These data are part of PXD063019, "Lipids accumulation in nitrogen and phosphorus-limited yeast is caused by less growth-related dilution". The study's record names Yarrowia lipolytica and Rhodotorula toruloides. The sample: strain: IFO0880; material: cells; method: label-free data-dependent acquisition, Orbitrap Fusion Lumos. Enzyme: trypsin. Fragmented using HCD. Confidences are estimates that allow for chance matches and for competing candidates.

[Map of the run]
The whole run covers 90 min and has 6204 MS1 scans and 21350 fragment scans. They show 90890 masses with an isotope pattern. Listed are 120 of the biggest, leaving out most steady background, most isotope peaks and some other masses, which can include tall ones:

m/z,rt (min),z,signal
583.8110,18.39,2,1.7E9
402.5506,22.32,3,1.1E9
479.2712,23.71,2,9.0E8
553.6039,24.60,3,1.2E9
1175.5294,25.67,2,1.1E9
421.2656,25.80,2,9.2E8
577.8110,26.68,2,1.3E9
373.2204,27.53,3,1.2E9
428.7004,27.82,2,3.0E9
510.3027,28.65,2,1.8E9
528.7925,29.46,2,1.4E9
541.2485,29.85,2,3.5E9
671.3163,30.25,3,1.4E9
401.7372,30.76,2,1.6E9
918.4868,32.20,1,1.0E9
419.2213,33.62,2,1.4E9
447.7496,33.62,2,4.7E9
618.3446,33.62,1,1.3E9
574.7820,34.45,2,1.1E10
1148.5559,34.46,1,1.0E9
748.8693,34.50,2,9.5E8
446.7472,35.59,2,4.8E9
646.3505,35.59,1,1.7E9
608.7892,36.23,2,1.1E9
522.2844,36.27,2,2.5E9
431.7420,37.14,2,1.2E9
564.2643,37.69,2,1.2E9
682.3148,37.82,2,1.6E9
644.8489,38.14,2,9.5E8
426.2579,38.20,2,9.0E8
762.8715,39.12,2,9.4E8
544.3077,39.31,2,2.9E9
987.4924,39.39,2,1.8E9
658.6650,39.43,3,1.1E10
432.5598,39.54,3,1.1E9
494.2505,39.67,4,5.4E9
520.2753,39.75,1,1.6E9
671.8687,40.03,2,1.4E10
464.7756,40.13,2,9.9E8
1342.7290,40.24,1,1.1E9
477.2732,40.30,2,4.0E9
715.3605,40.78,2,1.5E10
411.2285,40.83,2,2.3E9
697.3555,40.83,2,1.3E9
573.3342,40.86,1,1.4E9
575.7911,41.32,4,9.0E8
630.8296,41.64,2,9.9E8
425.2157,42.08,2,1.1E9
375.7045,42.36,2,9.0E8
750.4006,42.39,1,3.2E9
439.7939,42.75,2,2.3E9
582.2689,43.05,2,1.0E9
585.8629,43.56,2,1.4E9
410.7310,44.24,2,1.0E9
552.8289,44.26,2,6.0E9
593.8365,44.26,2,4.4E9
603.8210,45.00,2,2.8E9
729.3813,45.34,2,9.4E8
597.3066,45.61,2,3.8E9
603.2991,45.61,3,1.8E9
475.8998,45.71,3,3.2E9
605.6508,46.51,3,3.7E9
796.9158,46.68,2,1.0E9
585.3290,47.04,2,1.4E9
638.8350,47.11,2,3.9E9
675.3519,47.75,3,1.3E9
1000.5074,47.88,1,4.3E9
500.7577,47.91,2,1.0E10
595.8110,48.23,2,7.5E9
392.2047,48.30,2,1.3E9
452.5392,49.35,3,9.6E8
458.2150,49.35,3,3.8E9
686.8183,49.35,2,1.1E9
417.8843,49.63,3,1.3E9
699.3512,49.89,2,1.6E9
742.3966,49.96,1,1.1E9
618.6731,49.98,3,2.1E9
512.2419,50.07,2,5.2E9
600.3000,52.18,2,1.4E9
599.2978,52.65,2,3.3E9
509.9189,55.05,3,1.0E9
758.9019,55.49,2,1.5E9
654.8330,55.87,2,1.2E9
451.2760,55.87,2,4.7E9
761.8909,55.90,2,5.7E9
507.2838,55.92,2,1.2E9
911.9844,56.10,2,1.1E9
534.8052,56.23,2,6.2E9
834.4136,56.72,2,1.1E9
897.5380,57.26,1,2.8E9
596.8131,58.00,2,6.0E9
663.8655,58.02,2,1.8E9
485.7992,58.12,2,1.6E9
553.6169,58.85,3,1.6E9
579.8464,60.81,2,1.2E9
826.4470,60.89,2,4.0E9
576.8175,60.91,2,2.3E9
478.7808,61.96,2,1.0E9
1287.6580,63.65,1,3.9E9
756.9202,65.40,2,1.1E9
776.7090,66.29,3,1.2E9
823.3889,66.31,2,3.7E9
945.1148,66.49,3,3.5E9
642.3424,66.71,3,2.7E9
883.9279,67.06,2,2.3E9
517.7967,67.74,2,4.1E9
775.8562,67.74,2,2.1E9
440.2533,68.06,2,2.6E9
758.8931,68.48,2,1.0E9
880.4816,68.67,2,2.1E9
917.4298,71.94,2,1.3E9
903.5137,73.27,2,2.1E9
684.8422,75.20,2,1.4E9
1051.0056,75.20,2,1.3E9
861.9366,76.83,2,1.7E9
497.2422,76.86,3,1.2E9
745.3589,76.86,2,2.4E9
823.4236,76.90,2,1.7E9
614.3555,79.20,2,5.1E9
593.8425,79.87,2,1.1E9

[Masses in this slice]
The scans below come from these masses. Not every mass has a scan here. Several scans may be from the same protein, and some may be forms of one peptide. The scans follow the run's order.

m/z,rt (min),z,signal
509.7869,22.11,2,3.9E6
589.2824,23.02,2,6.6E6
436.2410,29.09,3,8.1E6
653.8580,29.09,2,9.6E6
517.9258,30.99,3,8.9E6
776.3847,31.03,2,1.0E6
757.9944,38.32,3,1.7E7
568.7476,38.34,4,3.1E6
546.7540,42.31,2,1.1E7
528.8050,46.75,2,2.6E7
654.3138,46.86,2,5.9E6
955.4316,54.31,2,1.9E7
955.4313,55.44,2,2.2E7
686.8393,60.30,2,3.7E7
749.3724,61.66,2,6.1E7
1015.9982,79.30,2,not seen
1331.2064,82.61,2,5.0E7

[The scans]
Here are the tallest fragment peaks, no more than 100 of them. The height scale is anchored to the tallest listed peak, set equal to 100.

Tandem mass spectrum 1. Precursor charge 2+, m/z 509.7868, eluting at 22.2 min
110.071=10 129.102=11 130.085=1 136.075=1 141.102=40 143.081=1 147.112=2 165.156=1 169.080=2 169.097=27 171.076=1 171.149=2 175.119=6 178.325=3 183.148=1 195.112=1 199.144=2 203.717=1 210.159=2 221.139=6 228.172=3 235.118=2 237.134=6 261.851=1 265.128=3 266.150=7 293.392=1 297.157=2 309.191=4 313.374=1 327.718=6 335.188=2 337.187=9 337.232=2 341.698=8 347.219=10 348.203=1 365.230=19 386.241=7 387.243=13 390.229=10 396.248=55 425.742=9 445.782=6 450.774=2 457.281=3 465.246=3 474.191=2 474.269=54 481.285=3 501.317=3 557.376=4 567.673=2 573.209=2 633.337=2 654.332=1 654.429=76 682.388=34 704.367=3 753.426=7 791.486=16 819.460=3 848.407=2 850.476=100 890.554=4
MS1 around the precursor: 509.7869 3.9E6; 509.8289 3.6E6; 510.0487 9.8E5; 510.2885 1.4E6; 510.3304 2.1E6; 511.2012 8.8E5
Ranked matches:
1. APPAPQAPAAK (prob. 0.99)
Explained peaks: 147.112 y1, 386.241 y4, 457.281 y5, 682.388 y7, 341.698 y7^2, 753.426 y8, 850.476 y9, 425.742 y9^2, 474.269 y10^2, 169.097 b2, 266.150 b3, 337.187 b4, 633.337 b7, 129.102 y1-18, 130.085 y1-17, 141.102 a2, 309.191 a4, 143.081 int. AA, 195.112 int. PP, 297.157 int. APQ, 465.246 int. PAPQA
Likely also present: KVHPAIVVR (2+, m/z 509.83): 175.119 y1, 228.172 b2, 365.230 b3, 557.376 y5, 654.429 y6, 791.486 y7, 890.554 y8

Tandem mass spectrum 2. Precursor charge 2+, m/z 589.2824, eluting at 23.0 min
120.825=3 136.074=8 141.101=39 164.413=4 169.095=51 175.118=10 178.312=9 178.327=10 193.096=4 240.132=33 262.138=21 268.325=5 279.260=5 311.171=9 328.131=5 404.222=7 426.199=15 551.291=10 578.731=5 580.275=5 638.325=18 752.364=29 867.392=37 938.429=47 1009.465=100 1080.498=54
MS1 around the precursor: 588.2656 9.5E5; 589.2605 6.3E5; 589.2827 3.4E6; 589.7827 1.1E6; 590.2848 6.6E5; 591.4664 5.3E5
Ranked matches:
1. PAAADNSFTQR (prob. 0.99)
Explained peaks: 175.118 y1, 404.222 y3, 551.291 y4, 638.325 y5, 752.364 y6, 867.392 y7, 938.429 y8, 1009.465 y9, 1080.498 y10, 169.095 b2, 240.132 b3, 311.171 b4, 426.199 b5, 141.101 a2, 580.275 prec-18^2

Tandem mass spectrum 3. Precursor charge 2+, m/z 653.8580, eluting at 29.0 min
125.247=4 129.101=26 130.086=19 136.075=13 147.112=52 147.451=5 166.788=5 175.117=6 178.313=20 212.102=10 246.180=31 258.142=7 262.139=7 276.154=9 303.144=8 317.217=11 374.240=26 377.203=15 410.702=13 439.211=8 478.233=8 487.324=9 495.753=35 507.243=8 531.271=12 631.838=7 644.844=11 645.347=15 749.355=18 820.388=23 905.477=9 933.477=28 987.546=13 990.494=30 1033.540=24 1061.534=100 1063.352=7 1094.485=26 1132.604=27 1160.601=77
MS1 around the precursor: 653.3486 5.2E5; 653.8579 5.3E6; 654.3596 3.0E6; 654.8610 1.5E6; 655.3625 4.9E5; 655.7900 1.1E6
Ranked matches:
1. YRETAQALGAVK (prob. 0.99)
Explained peaks: 147.112 y1, 246.180 y2, 317.217 y3, 374.240 y4, 487.324 y5, 987.546 y10, 749.355 b6, 820.388 b7, 410.702 b7^2, 933.477 b8, 990.494 b9, 495.753 b9^2, 1061.534 b10, 531.271 b10^2, 1160.601 b11, 129.101 y1-18, 130.086 y1-17, 303.144 b2-17, 905.477 a8, 1033.540 a10, 1132.604 a11, 645.347 prec-17^2, 136.075 immonium Y

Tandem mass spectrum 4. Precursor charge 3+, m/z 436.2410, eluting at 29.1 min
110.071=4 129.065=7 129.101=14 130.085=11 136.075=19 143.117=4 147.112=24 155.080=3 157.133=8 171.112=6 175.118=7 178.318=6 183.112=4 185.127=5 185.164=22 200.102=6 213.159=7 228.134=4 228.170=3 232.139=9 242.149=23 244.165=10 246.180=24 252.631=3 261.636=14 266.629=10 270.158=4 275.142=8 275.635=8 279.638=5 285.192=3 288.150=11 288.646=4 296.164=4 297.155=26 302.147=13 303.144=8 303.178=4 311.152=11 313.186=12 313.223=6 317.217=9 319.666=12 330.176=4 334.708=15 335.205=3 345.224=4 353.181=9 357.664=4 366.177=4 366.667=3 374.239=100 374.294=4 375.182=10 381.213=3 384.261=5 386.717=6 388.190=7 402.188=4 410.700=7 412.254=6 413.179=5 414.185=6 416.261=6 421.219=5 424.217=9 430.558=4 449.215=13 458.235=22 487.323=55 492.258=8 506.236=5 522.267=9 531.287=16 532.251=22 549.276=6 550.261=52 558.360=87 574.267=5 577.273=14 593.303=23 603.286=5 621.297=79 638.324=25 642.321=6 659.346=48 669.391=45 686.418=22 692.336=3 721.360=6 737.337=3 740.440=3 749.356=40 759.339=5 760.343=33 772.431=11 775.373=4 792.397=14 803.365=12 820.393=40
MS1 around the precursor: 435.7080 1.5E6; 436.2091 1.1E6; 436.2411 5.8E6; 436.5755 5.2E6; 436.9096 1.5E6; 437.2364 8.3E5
Same neutral mass as scan 3, at another charge and at about the same time. Recurring here: scan 3's b6, b7, b7^2, y1, y2, y3, y4 and y5.
Ranked matches:
1. YRETAQALGAVK (prob. 0.99)
Explained peaks: 147.112 y1, 246.180 y2, 317.217 y3, 374.239 y4, 487.323 y5, 244.165 y5^2, 558.360 y6, 686.418 y7, 449.215 b3, 550.261 b4, 275.635 b4^2, 621.297 b5, 311.152 b5^2, 749.356 b6, 375.182 b6^2, 820.393 b7, 410.700 b7^2, 129.101 y1-18, 130.085 y1-17, 228.170 y2-18, 669.391 y7-17, 303.144 b2-17, 532.251 b4-18, 266.629 b4-18^2, 603.286 b5-18, 302.147 b5-18^2, 366.177 b6-18^2, 366.667 b6-17^2, 803.365 b7-17, 402.188 b7-17^2, 458.235 b8-18^2, 522.267 b10-18^2, 421.219 a3, 593.303 a5, 721.360 a6, 792.397 a7, 129.065 int. GA, 143.117 int. LG-28, 157.133 int. AL-28, 171.112 int. LG, 185.127 int. AL, 200.102 int. AQ, 228.134 int. GAV, 242.149 int. ALG, 313.186 int. QAL, 136.075 immonium Y

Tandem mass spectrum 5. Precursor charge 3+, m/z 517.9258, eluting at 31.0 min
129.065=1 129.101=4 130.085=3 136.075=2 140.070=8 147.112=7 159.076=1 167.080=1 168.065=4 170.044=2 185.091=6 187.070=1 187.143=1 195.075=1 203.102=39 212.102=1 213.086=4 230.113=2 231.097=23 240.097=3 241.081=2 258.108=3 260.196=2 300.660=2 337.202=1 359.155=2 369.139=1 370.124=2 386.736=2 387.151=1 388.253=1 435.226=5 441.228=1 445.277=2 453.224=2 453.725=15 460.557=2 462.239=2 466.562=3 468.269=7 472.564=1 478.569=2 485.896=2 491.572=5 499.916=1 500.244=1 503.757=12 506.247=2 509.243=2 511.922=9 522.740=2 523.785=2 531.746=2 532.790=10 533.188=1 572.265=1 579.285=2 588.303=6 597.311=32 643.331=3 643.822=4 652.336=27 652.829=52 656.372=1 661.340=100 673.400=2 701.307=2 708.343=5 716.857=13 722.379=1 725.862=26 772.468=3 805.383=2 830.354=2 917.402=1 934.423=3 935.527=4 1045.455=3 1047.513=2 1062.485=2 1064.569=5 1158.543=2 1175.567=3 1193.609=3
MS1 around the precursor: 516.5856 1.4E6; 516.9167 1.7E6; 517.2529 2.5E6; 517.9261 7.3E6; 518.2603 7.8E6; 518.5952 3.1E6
Ranked matches:
1. TEQEEYVREQIK (prob. 0.99)
Explained peaks: 147.112 y1, 260.196 y2, 388.253 y3, 673.400 y5, 337.202 y5^2, 772.468 y6, 386.736 y6^2, 935.527 y7, 468.269 y7^2, 1064.569 y8, 532.790 y8^2, 1193.609 y9, 597.311 y9^2, 661.340 y10^2, 441.228 y10^3, 725.862 y11^2, 231.097 b2, 359.155 b3, 129.101 y1-18, 130.085 y1-17, 656.372 y5-17, 523.785 y8-18^2, 588.303 y9-18^2, 652.336 y10-18^2, 652.829 y10-17^2, 716.857 y11-18^2, 213.086 b2-18, 203.102 a2, 511.922 prec-18^3, 230.113 int. EQ-28, 240.097 int. EQ-18, 258.108 int. EQ, 369.139 int. EQE-18, 387.151 int. EQE, 136.075 immonium Y

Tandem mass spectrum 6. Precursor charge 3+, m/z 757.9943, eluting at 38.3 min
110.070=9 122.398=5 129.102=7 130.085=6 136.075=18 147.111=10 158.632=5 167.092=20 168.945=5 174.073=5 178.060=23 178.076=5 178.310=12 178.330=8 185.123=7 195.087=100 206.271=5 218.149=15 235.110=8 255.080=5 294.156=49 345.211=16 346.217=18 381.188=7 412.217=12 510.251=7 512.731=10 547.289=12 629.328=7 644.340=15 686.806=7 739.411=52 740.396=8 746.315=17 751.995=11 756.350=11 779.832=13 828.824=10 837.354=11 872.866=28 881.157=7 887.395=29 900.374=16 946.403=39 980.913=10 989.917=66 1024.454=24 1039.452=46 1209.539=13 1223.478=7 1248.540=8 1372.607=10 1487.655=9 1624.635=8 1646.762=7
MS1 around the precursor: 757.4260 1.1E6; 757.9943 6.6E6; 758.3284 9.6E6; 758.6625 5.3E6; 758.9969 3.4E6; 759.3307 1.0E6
Ranked matches:
1. GHVSFADADYNAHMSNSSYAK (prob. 0.99)
Explained peaks: 147.111 y1, 218.149 y2, 756.350 y7, 887.395 y8, 1024.454 y9, 512.731 y9^2, 1209.539 y11, 1372.607 y12, 686.806 y12^2, 779.832 y14^2, 837.354 y15^2, 872.866 y16^2, 989.917 y18^2, 1039.452 y19^2, 195.087 b2, 294.156 b3, 381.188 b4, 900.374 b9, 1248.540 b12, 946.403 b18^2, 129.102 y1-18, 130.085 y1-17, 828.824 y15-17^2, 980.913 y18-18^2, 510.251 b5-18, 167.092 a2, 751.995 prec-18^3, 235.110 int. SF, 110.070 immonium H, 136.075 immonium Y

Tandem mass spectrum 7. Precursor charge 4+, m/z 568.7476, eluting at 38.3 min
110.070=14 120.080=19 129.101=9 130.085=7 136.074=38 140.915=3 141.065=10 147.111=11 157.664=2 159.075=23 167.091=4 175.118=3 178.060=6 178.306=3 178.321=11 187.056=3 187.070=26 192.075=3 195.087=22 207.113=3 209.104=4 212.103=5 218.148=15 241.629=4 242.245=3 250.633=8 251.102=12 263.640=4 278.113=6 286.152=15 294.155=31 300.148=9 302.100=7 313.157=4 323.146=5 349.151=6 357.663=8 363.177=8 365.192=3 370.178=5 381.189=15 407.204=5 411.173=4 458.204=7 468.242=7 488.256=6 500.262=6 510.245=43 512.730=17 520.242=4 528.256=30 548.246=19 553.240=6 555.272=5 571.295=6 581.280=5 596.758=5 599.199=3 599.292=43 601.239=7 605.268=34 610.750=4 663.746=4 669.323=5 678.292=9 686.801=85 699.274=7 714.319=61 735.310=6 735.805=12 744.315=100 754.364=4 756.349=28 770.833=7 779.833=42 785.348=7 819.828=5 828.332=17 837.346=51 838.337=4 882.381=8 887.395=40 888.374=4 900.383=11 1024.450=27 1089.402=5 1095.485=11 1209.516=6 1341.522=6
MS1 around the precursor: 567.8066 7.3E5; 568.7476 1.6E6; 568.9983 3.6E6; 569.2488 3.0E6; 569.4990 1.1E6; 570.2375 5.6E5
The same neutral mass as scan 6, at another charge and at about the same time. Recurring here: scan 6's y7, y8, y9, y9^2, y11, y12^2, y14^2 and y15^2.
Ranked matches:
1. GHVSFADADYNAHMSNSSYAK (prob. 0.99)
Explained peaks: 147.111 y1, 218.148 y2, 468.242 y4, 555.272 y5, 669.323 y6, 756.349 y7, 887.395 y8, 1024.450 y9, 512.730 y9^2, 1095.485 y10, 548.246 y10^2, 1209.516 y11, 605.268 y11^2, 686.801 y12^2, 458.204 y12^3, 744.315 y13^2, 779.833 y14^2, 837.346 y15^2, 195.087 b2, 294.155 b3, 381.189 b4, 528.256 b5, 599.292 b6, 300.148 b6^2, 714.319 b7, 357.663 b7^2, 785.348 b8, 900.383 b9, 129.101 y1-18, 130.085 y1-17, 596.758 y11-17^2, 678.292 y12-17^2, 735.310 y13-18^2, 735.805 y13-17^2, 770.833 y14-18^2, 828.332 y15-18^2, 363.177 b4-18, 510.245 b5-18, 581.280 b6-18, 882.381 b9-18, 167.091 a2, 500.262 a5, 571.295 a6, 159.075 int. AD-28, 187.070 int. AD, 209.104 int. AH, 251.102 int. SY, 278.113 int. YN, 302.100 int. DAD, 323.146 int. NAH, 349.151 int. YNA, 110.070 immonium H, 120.080 immonium F, 136.074 immonium Y

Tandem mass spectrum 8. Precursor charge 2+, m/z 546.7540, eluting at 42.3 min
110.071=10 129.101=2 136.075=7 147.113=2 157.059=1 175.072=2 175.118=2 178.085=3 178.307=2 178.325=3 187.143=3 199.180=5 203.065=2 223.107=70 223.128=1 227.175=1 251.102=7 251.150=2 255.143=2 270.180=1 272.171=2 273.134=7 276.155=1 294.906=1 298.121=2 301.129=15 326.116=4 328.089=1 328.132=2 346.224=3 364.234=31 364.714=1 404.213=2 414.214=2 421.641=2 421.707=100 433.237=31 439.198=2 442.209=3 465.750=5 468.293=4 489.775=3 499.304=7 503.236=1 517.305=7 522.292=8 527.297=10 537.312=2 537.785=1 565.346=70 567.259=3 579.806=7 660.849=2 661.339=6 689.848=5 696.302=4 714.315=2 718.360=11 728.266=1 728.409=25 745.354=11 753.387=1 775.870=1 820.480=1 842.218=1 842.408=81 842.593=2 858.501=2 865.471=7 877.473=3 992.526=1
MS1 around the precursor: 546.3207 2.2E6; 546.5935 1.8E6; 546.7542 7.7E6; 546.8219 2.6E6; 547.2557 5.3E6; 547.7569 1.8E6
Ranked matches:
1. SYPC(nem)LQEK (prob. 0.99)
Explained peaks: 147.113 y1, 276.155 y2, 404.213 y3, 745.354 y5, 842.408 y6, 421.707 y6^2, 503.236 y7^2, 251.102 b2, 129.101 y1-18, 223.107 a2, 298.121 int. PC(nem)-28, 326.116 int. PC(nem), 439.198 int. PC(nem)L, 567.259 int. PC(nem)LQ, 696.302 int. PC(nem)LQE, 136.075 immonium Y

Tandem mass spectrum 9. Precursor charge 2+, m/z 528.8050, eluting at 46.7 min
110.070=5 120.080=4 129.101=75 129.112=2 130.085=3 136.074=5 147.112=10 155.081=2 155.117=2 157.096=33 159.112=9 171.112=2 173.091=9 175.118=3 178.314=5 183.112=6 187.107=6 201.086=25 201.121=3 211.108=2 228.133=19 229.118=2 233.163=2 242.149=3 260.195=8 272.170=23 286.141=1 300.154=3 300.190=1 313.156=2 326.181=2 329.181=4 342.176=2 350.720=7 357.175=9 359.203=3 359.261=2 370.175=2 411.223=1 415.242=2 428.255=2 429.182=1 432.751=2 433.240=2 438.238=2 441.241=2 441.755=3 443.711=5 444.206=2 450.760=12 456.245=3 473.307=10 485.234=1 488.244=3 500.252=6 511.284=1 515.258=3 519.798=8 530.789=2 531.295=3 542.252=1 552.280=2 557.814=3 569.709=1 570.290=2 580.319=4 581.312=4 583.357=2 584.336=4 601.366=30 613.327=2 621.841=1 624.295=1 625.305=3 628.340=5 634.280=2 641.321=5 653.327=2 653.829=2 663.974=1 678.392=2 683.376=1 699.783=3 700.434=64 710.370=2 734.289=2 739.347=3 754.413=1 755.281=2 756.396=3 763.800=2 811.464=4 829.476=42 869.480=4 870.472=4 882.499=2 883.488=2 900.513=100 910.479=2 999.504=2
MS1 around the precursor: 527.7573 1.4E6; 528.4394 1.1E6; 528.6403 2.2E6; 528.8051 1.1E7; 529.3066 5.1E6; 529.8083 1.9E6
Ranked matches:
1. GVAEVQNVLK (prob. 0.99)
Explained peaks: 147.112 y1, 260.195 y2, 359.261 y3, 473.307 y4, 601.366 y5, 700.434 y6, 350.720 y6^2, 829.476 y7, 415.242 y7^2, 900.513 y8, 450.760 y8^2, 157.096 b2, 228.133 b3, 357.175 b4, 456.245 b5, 130.085 y1-17, 584.336 y5-17, 811.464 y7-18, 882.499 y8-18, 883.488 y8-17, 441.755 y8-18^2, 438.238 b5-18, 129.101 a2, 329.181 a4, 519.798 prec-18^2, 171.112 int. VA, 173.091 int. AE-28, 201.086 int. AE, 201.121 int. EV-28, 211.108 int. EV-18, 229.118 int. EV, 300.154 int. VAE, 342.176 int. VQN, 441.241 int. VQNV

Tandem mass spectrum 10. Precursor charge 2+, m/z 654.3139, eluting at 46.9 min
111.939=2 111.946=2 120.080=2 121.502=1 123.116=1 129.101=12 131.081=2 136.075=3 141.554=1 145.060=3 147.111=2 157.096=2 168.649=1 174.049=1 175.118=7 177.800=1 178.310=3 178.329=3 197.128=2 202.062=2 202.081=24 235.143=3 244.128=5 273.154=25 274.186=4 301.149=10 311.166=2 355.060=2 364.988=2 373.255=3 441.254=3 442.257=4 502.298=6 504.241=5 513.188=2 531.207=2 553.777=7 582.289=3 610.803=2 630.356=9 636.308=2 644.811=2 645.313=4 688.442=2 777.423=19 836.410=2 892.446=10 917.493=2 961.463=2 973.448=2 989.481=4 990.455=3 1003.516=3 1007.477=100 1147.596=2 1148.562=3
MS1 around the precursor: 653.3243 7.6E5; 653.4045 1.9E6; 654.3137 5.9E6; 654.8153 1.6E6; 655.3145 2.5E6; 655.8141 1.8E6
Ranked matches:
1. SGGVN(deam)DFQEVVR (prob. 0.99)
Explained peaks: 175.118 y1, 274.186 y2, 373.255 y3, 502.298 y4, 630.356 y5, 777.423 y6, 892.446 y7, 1007.477 y8, 504.241 y8^2, 553.777 y9^2, 582.289 y10^2, 610.803 y11^2, 145.060 b2, 202.081 b3, 301.149 b4, 531.207 b6, 989.481 y8-18, 990.455 y8-17, 513.188 b6-18, 273.154 a4, 645.313 prec-18^2, 129.101 int. GV-28, 157.096 int. GV, 120.080 immonium F

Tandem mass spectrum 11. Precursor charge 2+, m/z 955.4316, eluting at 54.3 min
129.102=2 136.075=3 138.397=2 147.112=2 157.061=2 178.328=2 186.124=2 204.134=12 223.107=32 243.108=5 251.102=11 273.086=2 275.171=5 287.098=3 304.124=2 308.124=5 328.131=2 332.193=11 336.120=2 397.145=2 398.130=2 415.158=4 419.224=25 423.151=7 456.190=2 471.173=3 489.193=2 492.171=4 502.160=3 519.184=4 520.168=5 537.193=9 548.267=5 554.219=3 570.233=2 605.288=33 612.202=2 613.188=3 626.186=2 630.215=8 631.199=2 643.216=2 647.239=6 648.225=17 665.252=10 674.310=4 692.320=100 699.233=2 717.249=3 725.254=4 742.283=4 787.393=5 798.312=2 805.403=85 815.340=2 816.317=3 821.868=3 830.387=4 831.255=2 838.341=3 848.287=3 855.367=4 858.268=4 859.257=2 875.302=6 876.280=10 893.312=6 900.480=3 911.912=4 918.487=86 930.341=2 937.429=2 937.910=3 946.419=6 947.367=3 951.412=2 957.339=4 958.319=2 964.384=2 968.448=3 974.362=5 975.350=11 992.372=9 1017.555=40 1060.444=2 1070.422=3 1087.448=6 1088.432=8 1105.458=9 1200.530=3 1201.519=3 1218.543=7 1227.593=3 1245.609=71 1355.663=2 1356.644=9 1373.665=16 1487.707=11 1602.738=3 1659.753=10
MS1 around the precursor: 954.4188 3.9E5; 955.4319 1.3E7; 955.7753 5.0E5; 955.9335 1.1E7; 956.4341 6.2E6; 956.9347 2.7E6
Ranked matches:
1. SYGDNQC(nem)VIISGESGAGK (prob. 0.99)
Explained peaks: 147.112 y1, 204.134 y2, 275.171 y3, 332.193 y4, 419.224 y5, 548.267 y6, 605.288 y7, 692.320 y8, 805.403 y9, 918.487 y10, 1017.555 y11, 1245.609 y12, 1373.665 y13, 1487.707 y14, 1602.738 y15, 1659.753 y16, 830.387 y16^2, 911.912 y17^2, 251.102 b2, 308.124 b3, 423.151 b4, 537.193 b5, 665.252 b6, 893.312 b7, 992.372 b8, 1105.458 b9, 1218.543 b10, 129.102 y1-18, 186.124 y2-18, 674.310 y8-18, 787.393 y9-18, 900.480 y10-18, 1227.593 y12-18, 1355.663 y13-18, 1356.644 y13-17, 821.868 y16-17^2, 519.184 b5-18, 520.168 b5-17, 647.239 b6-18, 648.225 b6-17, 875.302 b7-18, 876.280 b7-17, 974.362 b8-18, 975.350 b8-17, 1087.448 b9-18, 1088.432 b9-17, 1200.530 b10-18, 1201.519 b10-17, 223.107 a2, 964.384 a8, 946.419 prec-18^2, 243.108 int. NQ, 287.098 int. GDN, 328.131 int. C(nem)V, 336.120 int. YGD, 415.158 int. GDNQ, 456.190 int. QC(nem)V, 570.233 int. NQC(nem)V, 136.075 immonium Y

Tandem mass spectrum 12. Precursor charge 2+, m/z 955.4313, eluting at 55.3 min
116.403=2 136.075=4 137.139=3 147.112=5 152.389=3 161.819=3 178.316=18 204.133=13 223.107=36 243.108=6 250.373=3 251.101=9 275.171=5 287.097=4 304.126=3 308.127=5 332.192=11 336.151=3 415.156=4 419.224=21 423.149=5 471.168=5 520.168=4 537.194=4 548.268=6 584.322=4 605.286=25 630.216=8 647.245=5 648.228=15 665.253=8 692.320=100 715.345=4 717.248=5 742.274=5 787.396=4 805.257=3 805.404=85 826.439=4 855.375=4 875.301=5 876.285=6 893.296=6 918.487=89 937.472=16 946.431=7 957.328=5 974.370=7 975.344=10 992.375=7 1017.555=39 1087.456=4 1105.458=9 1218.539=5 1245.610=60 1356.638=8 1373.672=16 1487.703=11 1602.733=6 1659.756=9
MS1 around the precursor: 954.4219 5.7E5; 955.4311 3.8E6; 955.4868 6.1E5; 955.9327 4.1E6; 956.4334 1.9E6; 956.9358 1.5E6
The same precursor as scan 11. Shared peaks include that scan's y9, y10, y11, y12, y13, y14, y15 and y16.
Ranked matches:
1. SYGDNQC(nem)VIISGESGAGK (prob. 0.99)
Explained peaks: 147.112 y1, 204.133 y2, 275.171 y3, 332.192 y4, 419.224 y5, 548.268 y6, 605.286 y7, 692.320 y8, 805.404 y9, 918.487 y10, 1017.555 y11, 1245.610 y12, 1373.672 y13, 1487.703 y14, 1602.733 y15, 1659.756 y16, 251.101 b2, 308.127 b3, 423.149 b4, 537.194 b5, 665.253 b6, 893.296 b7, 992.375 b8, 1105.458 b9, 1218.539 b10, 787.396 y9-18, 1356.638 y13-17, 520.168 b5-17, 647.245 b6-18, 648.228 b6-17, 875.301 b7-18, 876.285 b7-17, 974.370 b8-18, 975.344 b8-17, 1087.456 b9-18, 223.107 a2, 946.431 prec-18^2, 243.108 int. NQ, 287.097 int. GDN, 415.156 int. GDNQ, 471.168 int. NQC(nem), 136.075 immonium Y

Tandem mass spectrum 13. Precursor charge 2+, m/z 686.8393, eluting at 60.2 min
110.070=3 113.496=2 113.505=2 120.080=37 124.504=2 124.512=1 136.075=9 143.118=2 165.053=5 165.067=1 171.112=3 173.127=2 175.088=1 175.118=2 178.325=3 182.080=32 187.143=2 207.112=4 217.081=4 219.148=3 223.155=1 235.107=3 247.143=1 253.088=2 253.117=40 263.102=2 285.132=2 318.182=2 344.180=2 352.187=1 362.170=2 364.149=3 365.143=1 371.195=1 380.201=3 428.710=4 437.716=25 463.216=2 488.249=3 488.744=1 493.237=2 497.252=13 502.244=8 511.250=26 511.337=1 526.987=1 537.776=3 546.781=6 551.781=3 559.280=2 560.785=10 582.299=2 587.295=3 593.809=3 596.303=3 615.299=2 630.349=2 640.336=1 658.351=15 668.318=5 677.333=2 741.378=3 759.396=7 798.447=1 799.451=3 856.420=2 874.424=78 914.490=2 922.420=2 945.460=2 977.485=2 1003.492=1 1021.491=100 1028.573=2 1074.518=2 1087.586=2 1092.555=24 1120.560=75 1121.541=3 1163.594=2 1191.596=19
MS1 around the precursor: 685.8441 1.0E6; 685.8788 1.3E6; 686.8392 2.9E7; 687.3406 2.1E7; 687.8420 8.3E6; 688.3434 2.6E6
Ranked matches:
1. VRDTSVTDFVAY (prob. 0.99)
Explained peaks: 182.080 y1, 253.117 y2, 352.187 y3, 559.280 b5, 658.351 b6, 759.396 b7, 380.201 b7^2, 874.424 b8, 437.716 b8^2, 1021.491 b9, 511.250 b9^2, 1120.560 b10, 560.785 b10^2, 1191.596 b11, 596.303 b11^2, 235.107 y2-18, 640.336 b6-18, 741.378 b7-18, 371.195 b7-18^2, 856.420 b8-18, 428.710 b8-18^2, 1003.492 b9-18, 502.244 b9-18^2, 551.781 b10-18^2, 587.295 b11-18^2, 1163.594 a11, 143.118 int. VA-28, 171.112 int. VA, 217.081 int. DT, 219.148 int. FV-28, 247.143 int. FV, 263.102 int. DF, 318.182 int. FVA, 362.170 int. DFV, 364.149 int. TDF, 463.216 int. VTDF, 120.080 immonium F, 136.075 immonium Y

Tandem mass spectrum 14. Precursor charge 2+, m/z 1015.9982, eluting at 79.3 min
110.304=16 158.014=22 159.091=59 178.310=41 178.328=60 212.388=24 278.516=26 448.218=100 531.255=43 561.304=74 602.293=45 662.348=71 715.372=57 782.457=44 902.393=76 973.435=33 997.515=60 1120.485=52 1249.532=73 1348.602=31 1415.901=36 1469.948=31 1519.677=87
Ranked matches:
1. VLWIGNVEFAPNEEGNSR (prob. 0.90)
Explained peaks: 902.393 y8, 973.435 y9, 1120.485 y10, 1249.532 y11, 1348.602 y12, 1519.677 y14, 782.457 b7, 159.091 immonium W

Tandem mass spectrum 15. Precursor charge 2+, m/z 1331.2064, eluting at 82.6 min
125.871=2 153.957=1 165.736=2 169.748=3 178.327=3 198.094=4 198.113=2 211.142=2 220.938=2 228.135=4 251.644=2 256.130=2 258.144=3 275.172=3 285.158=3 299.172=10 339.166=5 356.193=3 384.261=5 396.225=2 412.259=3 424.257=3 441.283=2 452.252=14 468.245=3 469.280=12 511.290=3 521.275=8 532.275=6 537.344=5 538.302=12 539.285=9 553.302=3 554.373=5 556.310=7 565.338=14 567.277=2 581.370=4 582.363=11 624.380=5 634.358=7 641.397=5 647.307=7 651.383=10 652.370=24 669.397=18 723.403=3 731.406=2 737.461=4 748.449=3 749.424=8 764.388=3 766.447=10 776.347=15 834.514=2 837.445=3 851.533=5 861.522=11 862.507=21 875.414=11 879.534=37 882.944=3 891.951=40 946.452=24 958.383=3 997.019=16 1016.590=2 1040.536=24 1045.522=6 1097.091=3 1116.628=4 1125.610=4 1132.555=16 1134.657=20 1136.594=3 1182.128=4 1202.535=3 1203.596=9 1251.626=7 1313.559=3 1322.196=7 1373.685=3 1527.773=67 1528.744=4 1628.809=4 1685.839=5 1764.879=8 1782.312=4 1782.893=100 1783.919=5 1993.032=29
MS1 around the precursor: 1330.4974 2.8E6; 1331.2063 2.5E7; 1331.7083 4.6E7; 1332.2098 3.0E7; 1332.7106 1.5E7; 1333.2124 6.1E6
Ranked matches:
1. IANLGLSPIPGTPGGLASVAVEDQEQK (prob. 0.99)
Explained peaks: 275.172 y2, 532.275 y4, 647.307 y5, 776.347 y6, 875.414 y7, 946.452 y8, 1045.522 y9, 1132.555 y10, 1203.596 y11, 1373.685 y13, 1527.773 y15, 764.388 y15^2, 1628.809 y16, 1685.839 y17, 1782.893 y18, 891.951 y18^2, 1993.032 y20, 997.019 y20^2, 1040.536 y21^2, 1182.128 y24^2, 299.172 b3, 412.259 b4, 469.280 b5, 582.363 b6, 669.397 b7, 766.447 b8, 879.534 b9, 1134.657 b12, 258.144 y2-17, 1764.879 y18-18, 882.944 y18-18^2, 452.252 b5-17, 565.338 b6-17, 651.383 b7-18, 652.370 b7-17, 749.424 b8-17, 861.522 b9-18, 862.507 b9-17, 1016.590 b11-17, 384.261 a4, 441.283 a5, 641.397 a7, 851.533 a9, 228.135 int. NL, 256.130 int. PGT, 285.158 int. NLG, 356.193 int. ANLG, 396.225 int. PGGLA

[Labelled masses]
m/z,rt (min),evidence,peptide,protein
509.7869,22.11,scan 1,APPAPQAPAAK,RHTO0S03e01640g1_1 (A0A061AKA8)
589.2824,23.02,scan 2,PAAADNSFTQR,RHTO0S03e01640g1_1 (A0A061AKA8)
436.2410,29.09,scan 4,YRETAQALGAVK,GARP complex subunit Vps53 (A0A511KEG6)
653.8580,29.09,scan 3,YRETAQALGAVK,GARP complex subunit Vps53 (A0A511KEG6)
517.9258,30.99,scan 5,TEQEEYVREQIK,RHTO0S03e01640g1_1 (A0A061AKA8)
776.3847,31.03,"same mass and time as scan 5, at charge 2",TEQEEYVREQIK,RHTO0S03e01640g1_1 (A0A061AKA8)
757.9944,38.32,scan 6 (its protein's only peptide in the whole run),GHVSFADADYNAHMSNSSYAK,Uncharacterized protein (A0A511KIR7) (rests on one peptide)
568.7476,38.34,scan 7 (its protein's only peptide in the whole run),GHVSFADADYNAHMSNSSYAK,Uncharacterized protein (A0A511KIR7) (rests on one peptide)
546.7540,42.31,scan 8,SYPC(nem)LQEK,Phosphotransferase (A0A0K3C5R0)
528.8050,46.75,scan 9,GVAEVQNVLK,GARP complex subunit Vps53 (A0A511KEG6)
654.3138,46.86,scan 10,SGGVN(deam)DFQEVVR,AMP deaminase (A0A0K3CQE8)
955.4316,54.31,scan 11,SYGDNQC(nem)VIISGESGAGK,RHTO0S03e01640g1_1 (A0A061AKA8)
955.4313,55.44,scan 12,SYGDNQC(nem)VIISGESGAGK,RHTO0S03e01640g1_1 (A0A061AKA8)
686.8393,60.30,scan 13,VRDTSVTDFVAY,RHTO0S03e01640g1_1 (A0A061AKA8)
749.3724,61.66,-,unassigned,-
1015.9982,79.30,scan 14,VLWIGNVEFAPNEEGNSR,RHTO0S03e01640g1_1 (A0A061AKA8)
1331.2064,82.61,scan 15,IANLGLSPIPGTPGGLASVAVEDQEQK,AMP deaminase (A0A0K3CQE8)

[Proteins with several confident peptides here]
- Scans 1, 2, 5, 11, 12, 13 and 14: 6 peptides of RHTO0S03e01640g1_1 (RHTO0S_03e01640g, A0A061AKA8). These scans cover residues 127-144, 311-340, 455-466, 505-515 and 1030-1040 of its 1395 residues.
- Scans 3, 4 and 9: 2 peptides of GARP complex subunit Vps53 (Rt10032_c04g1831, A0A511KEG6). These scans cover residues 190-201 and 222-231 of its 990 residues.
- Scans 10 and 15: 2 peptides of AMP deaminase (FGENESH: predicted gene_16.110, A0A0K3CQE8). These scans cover residues 135-161 and 591-602 of its 934 residues.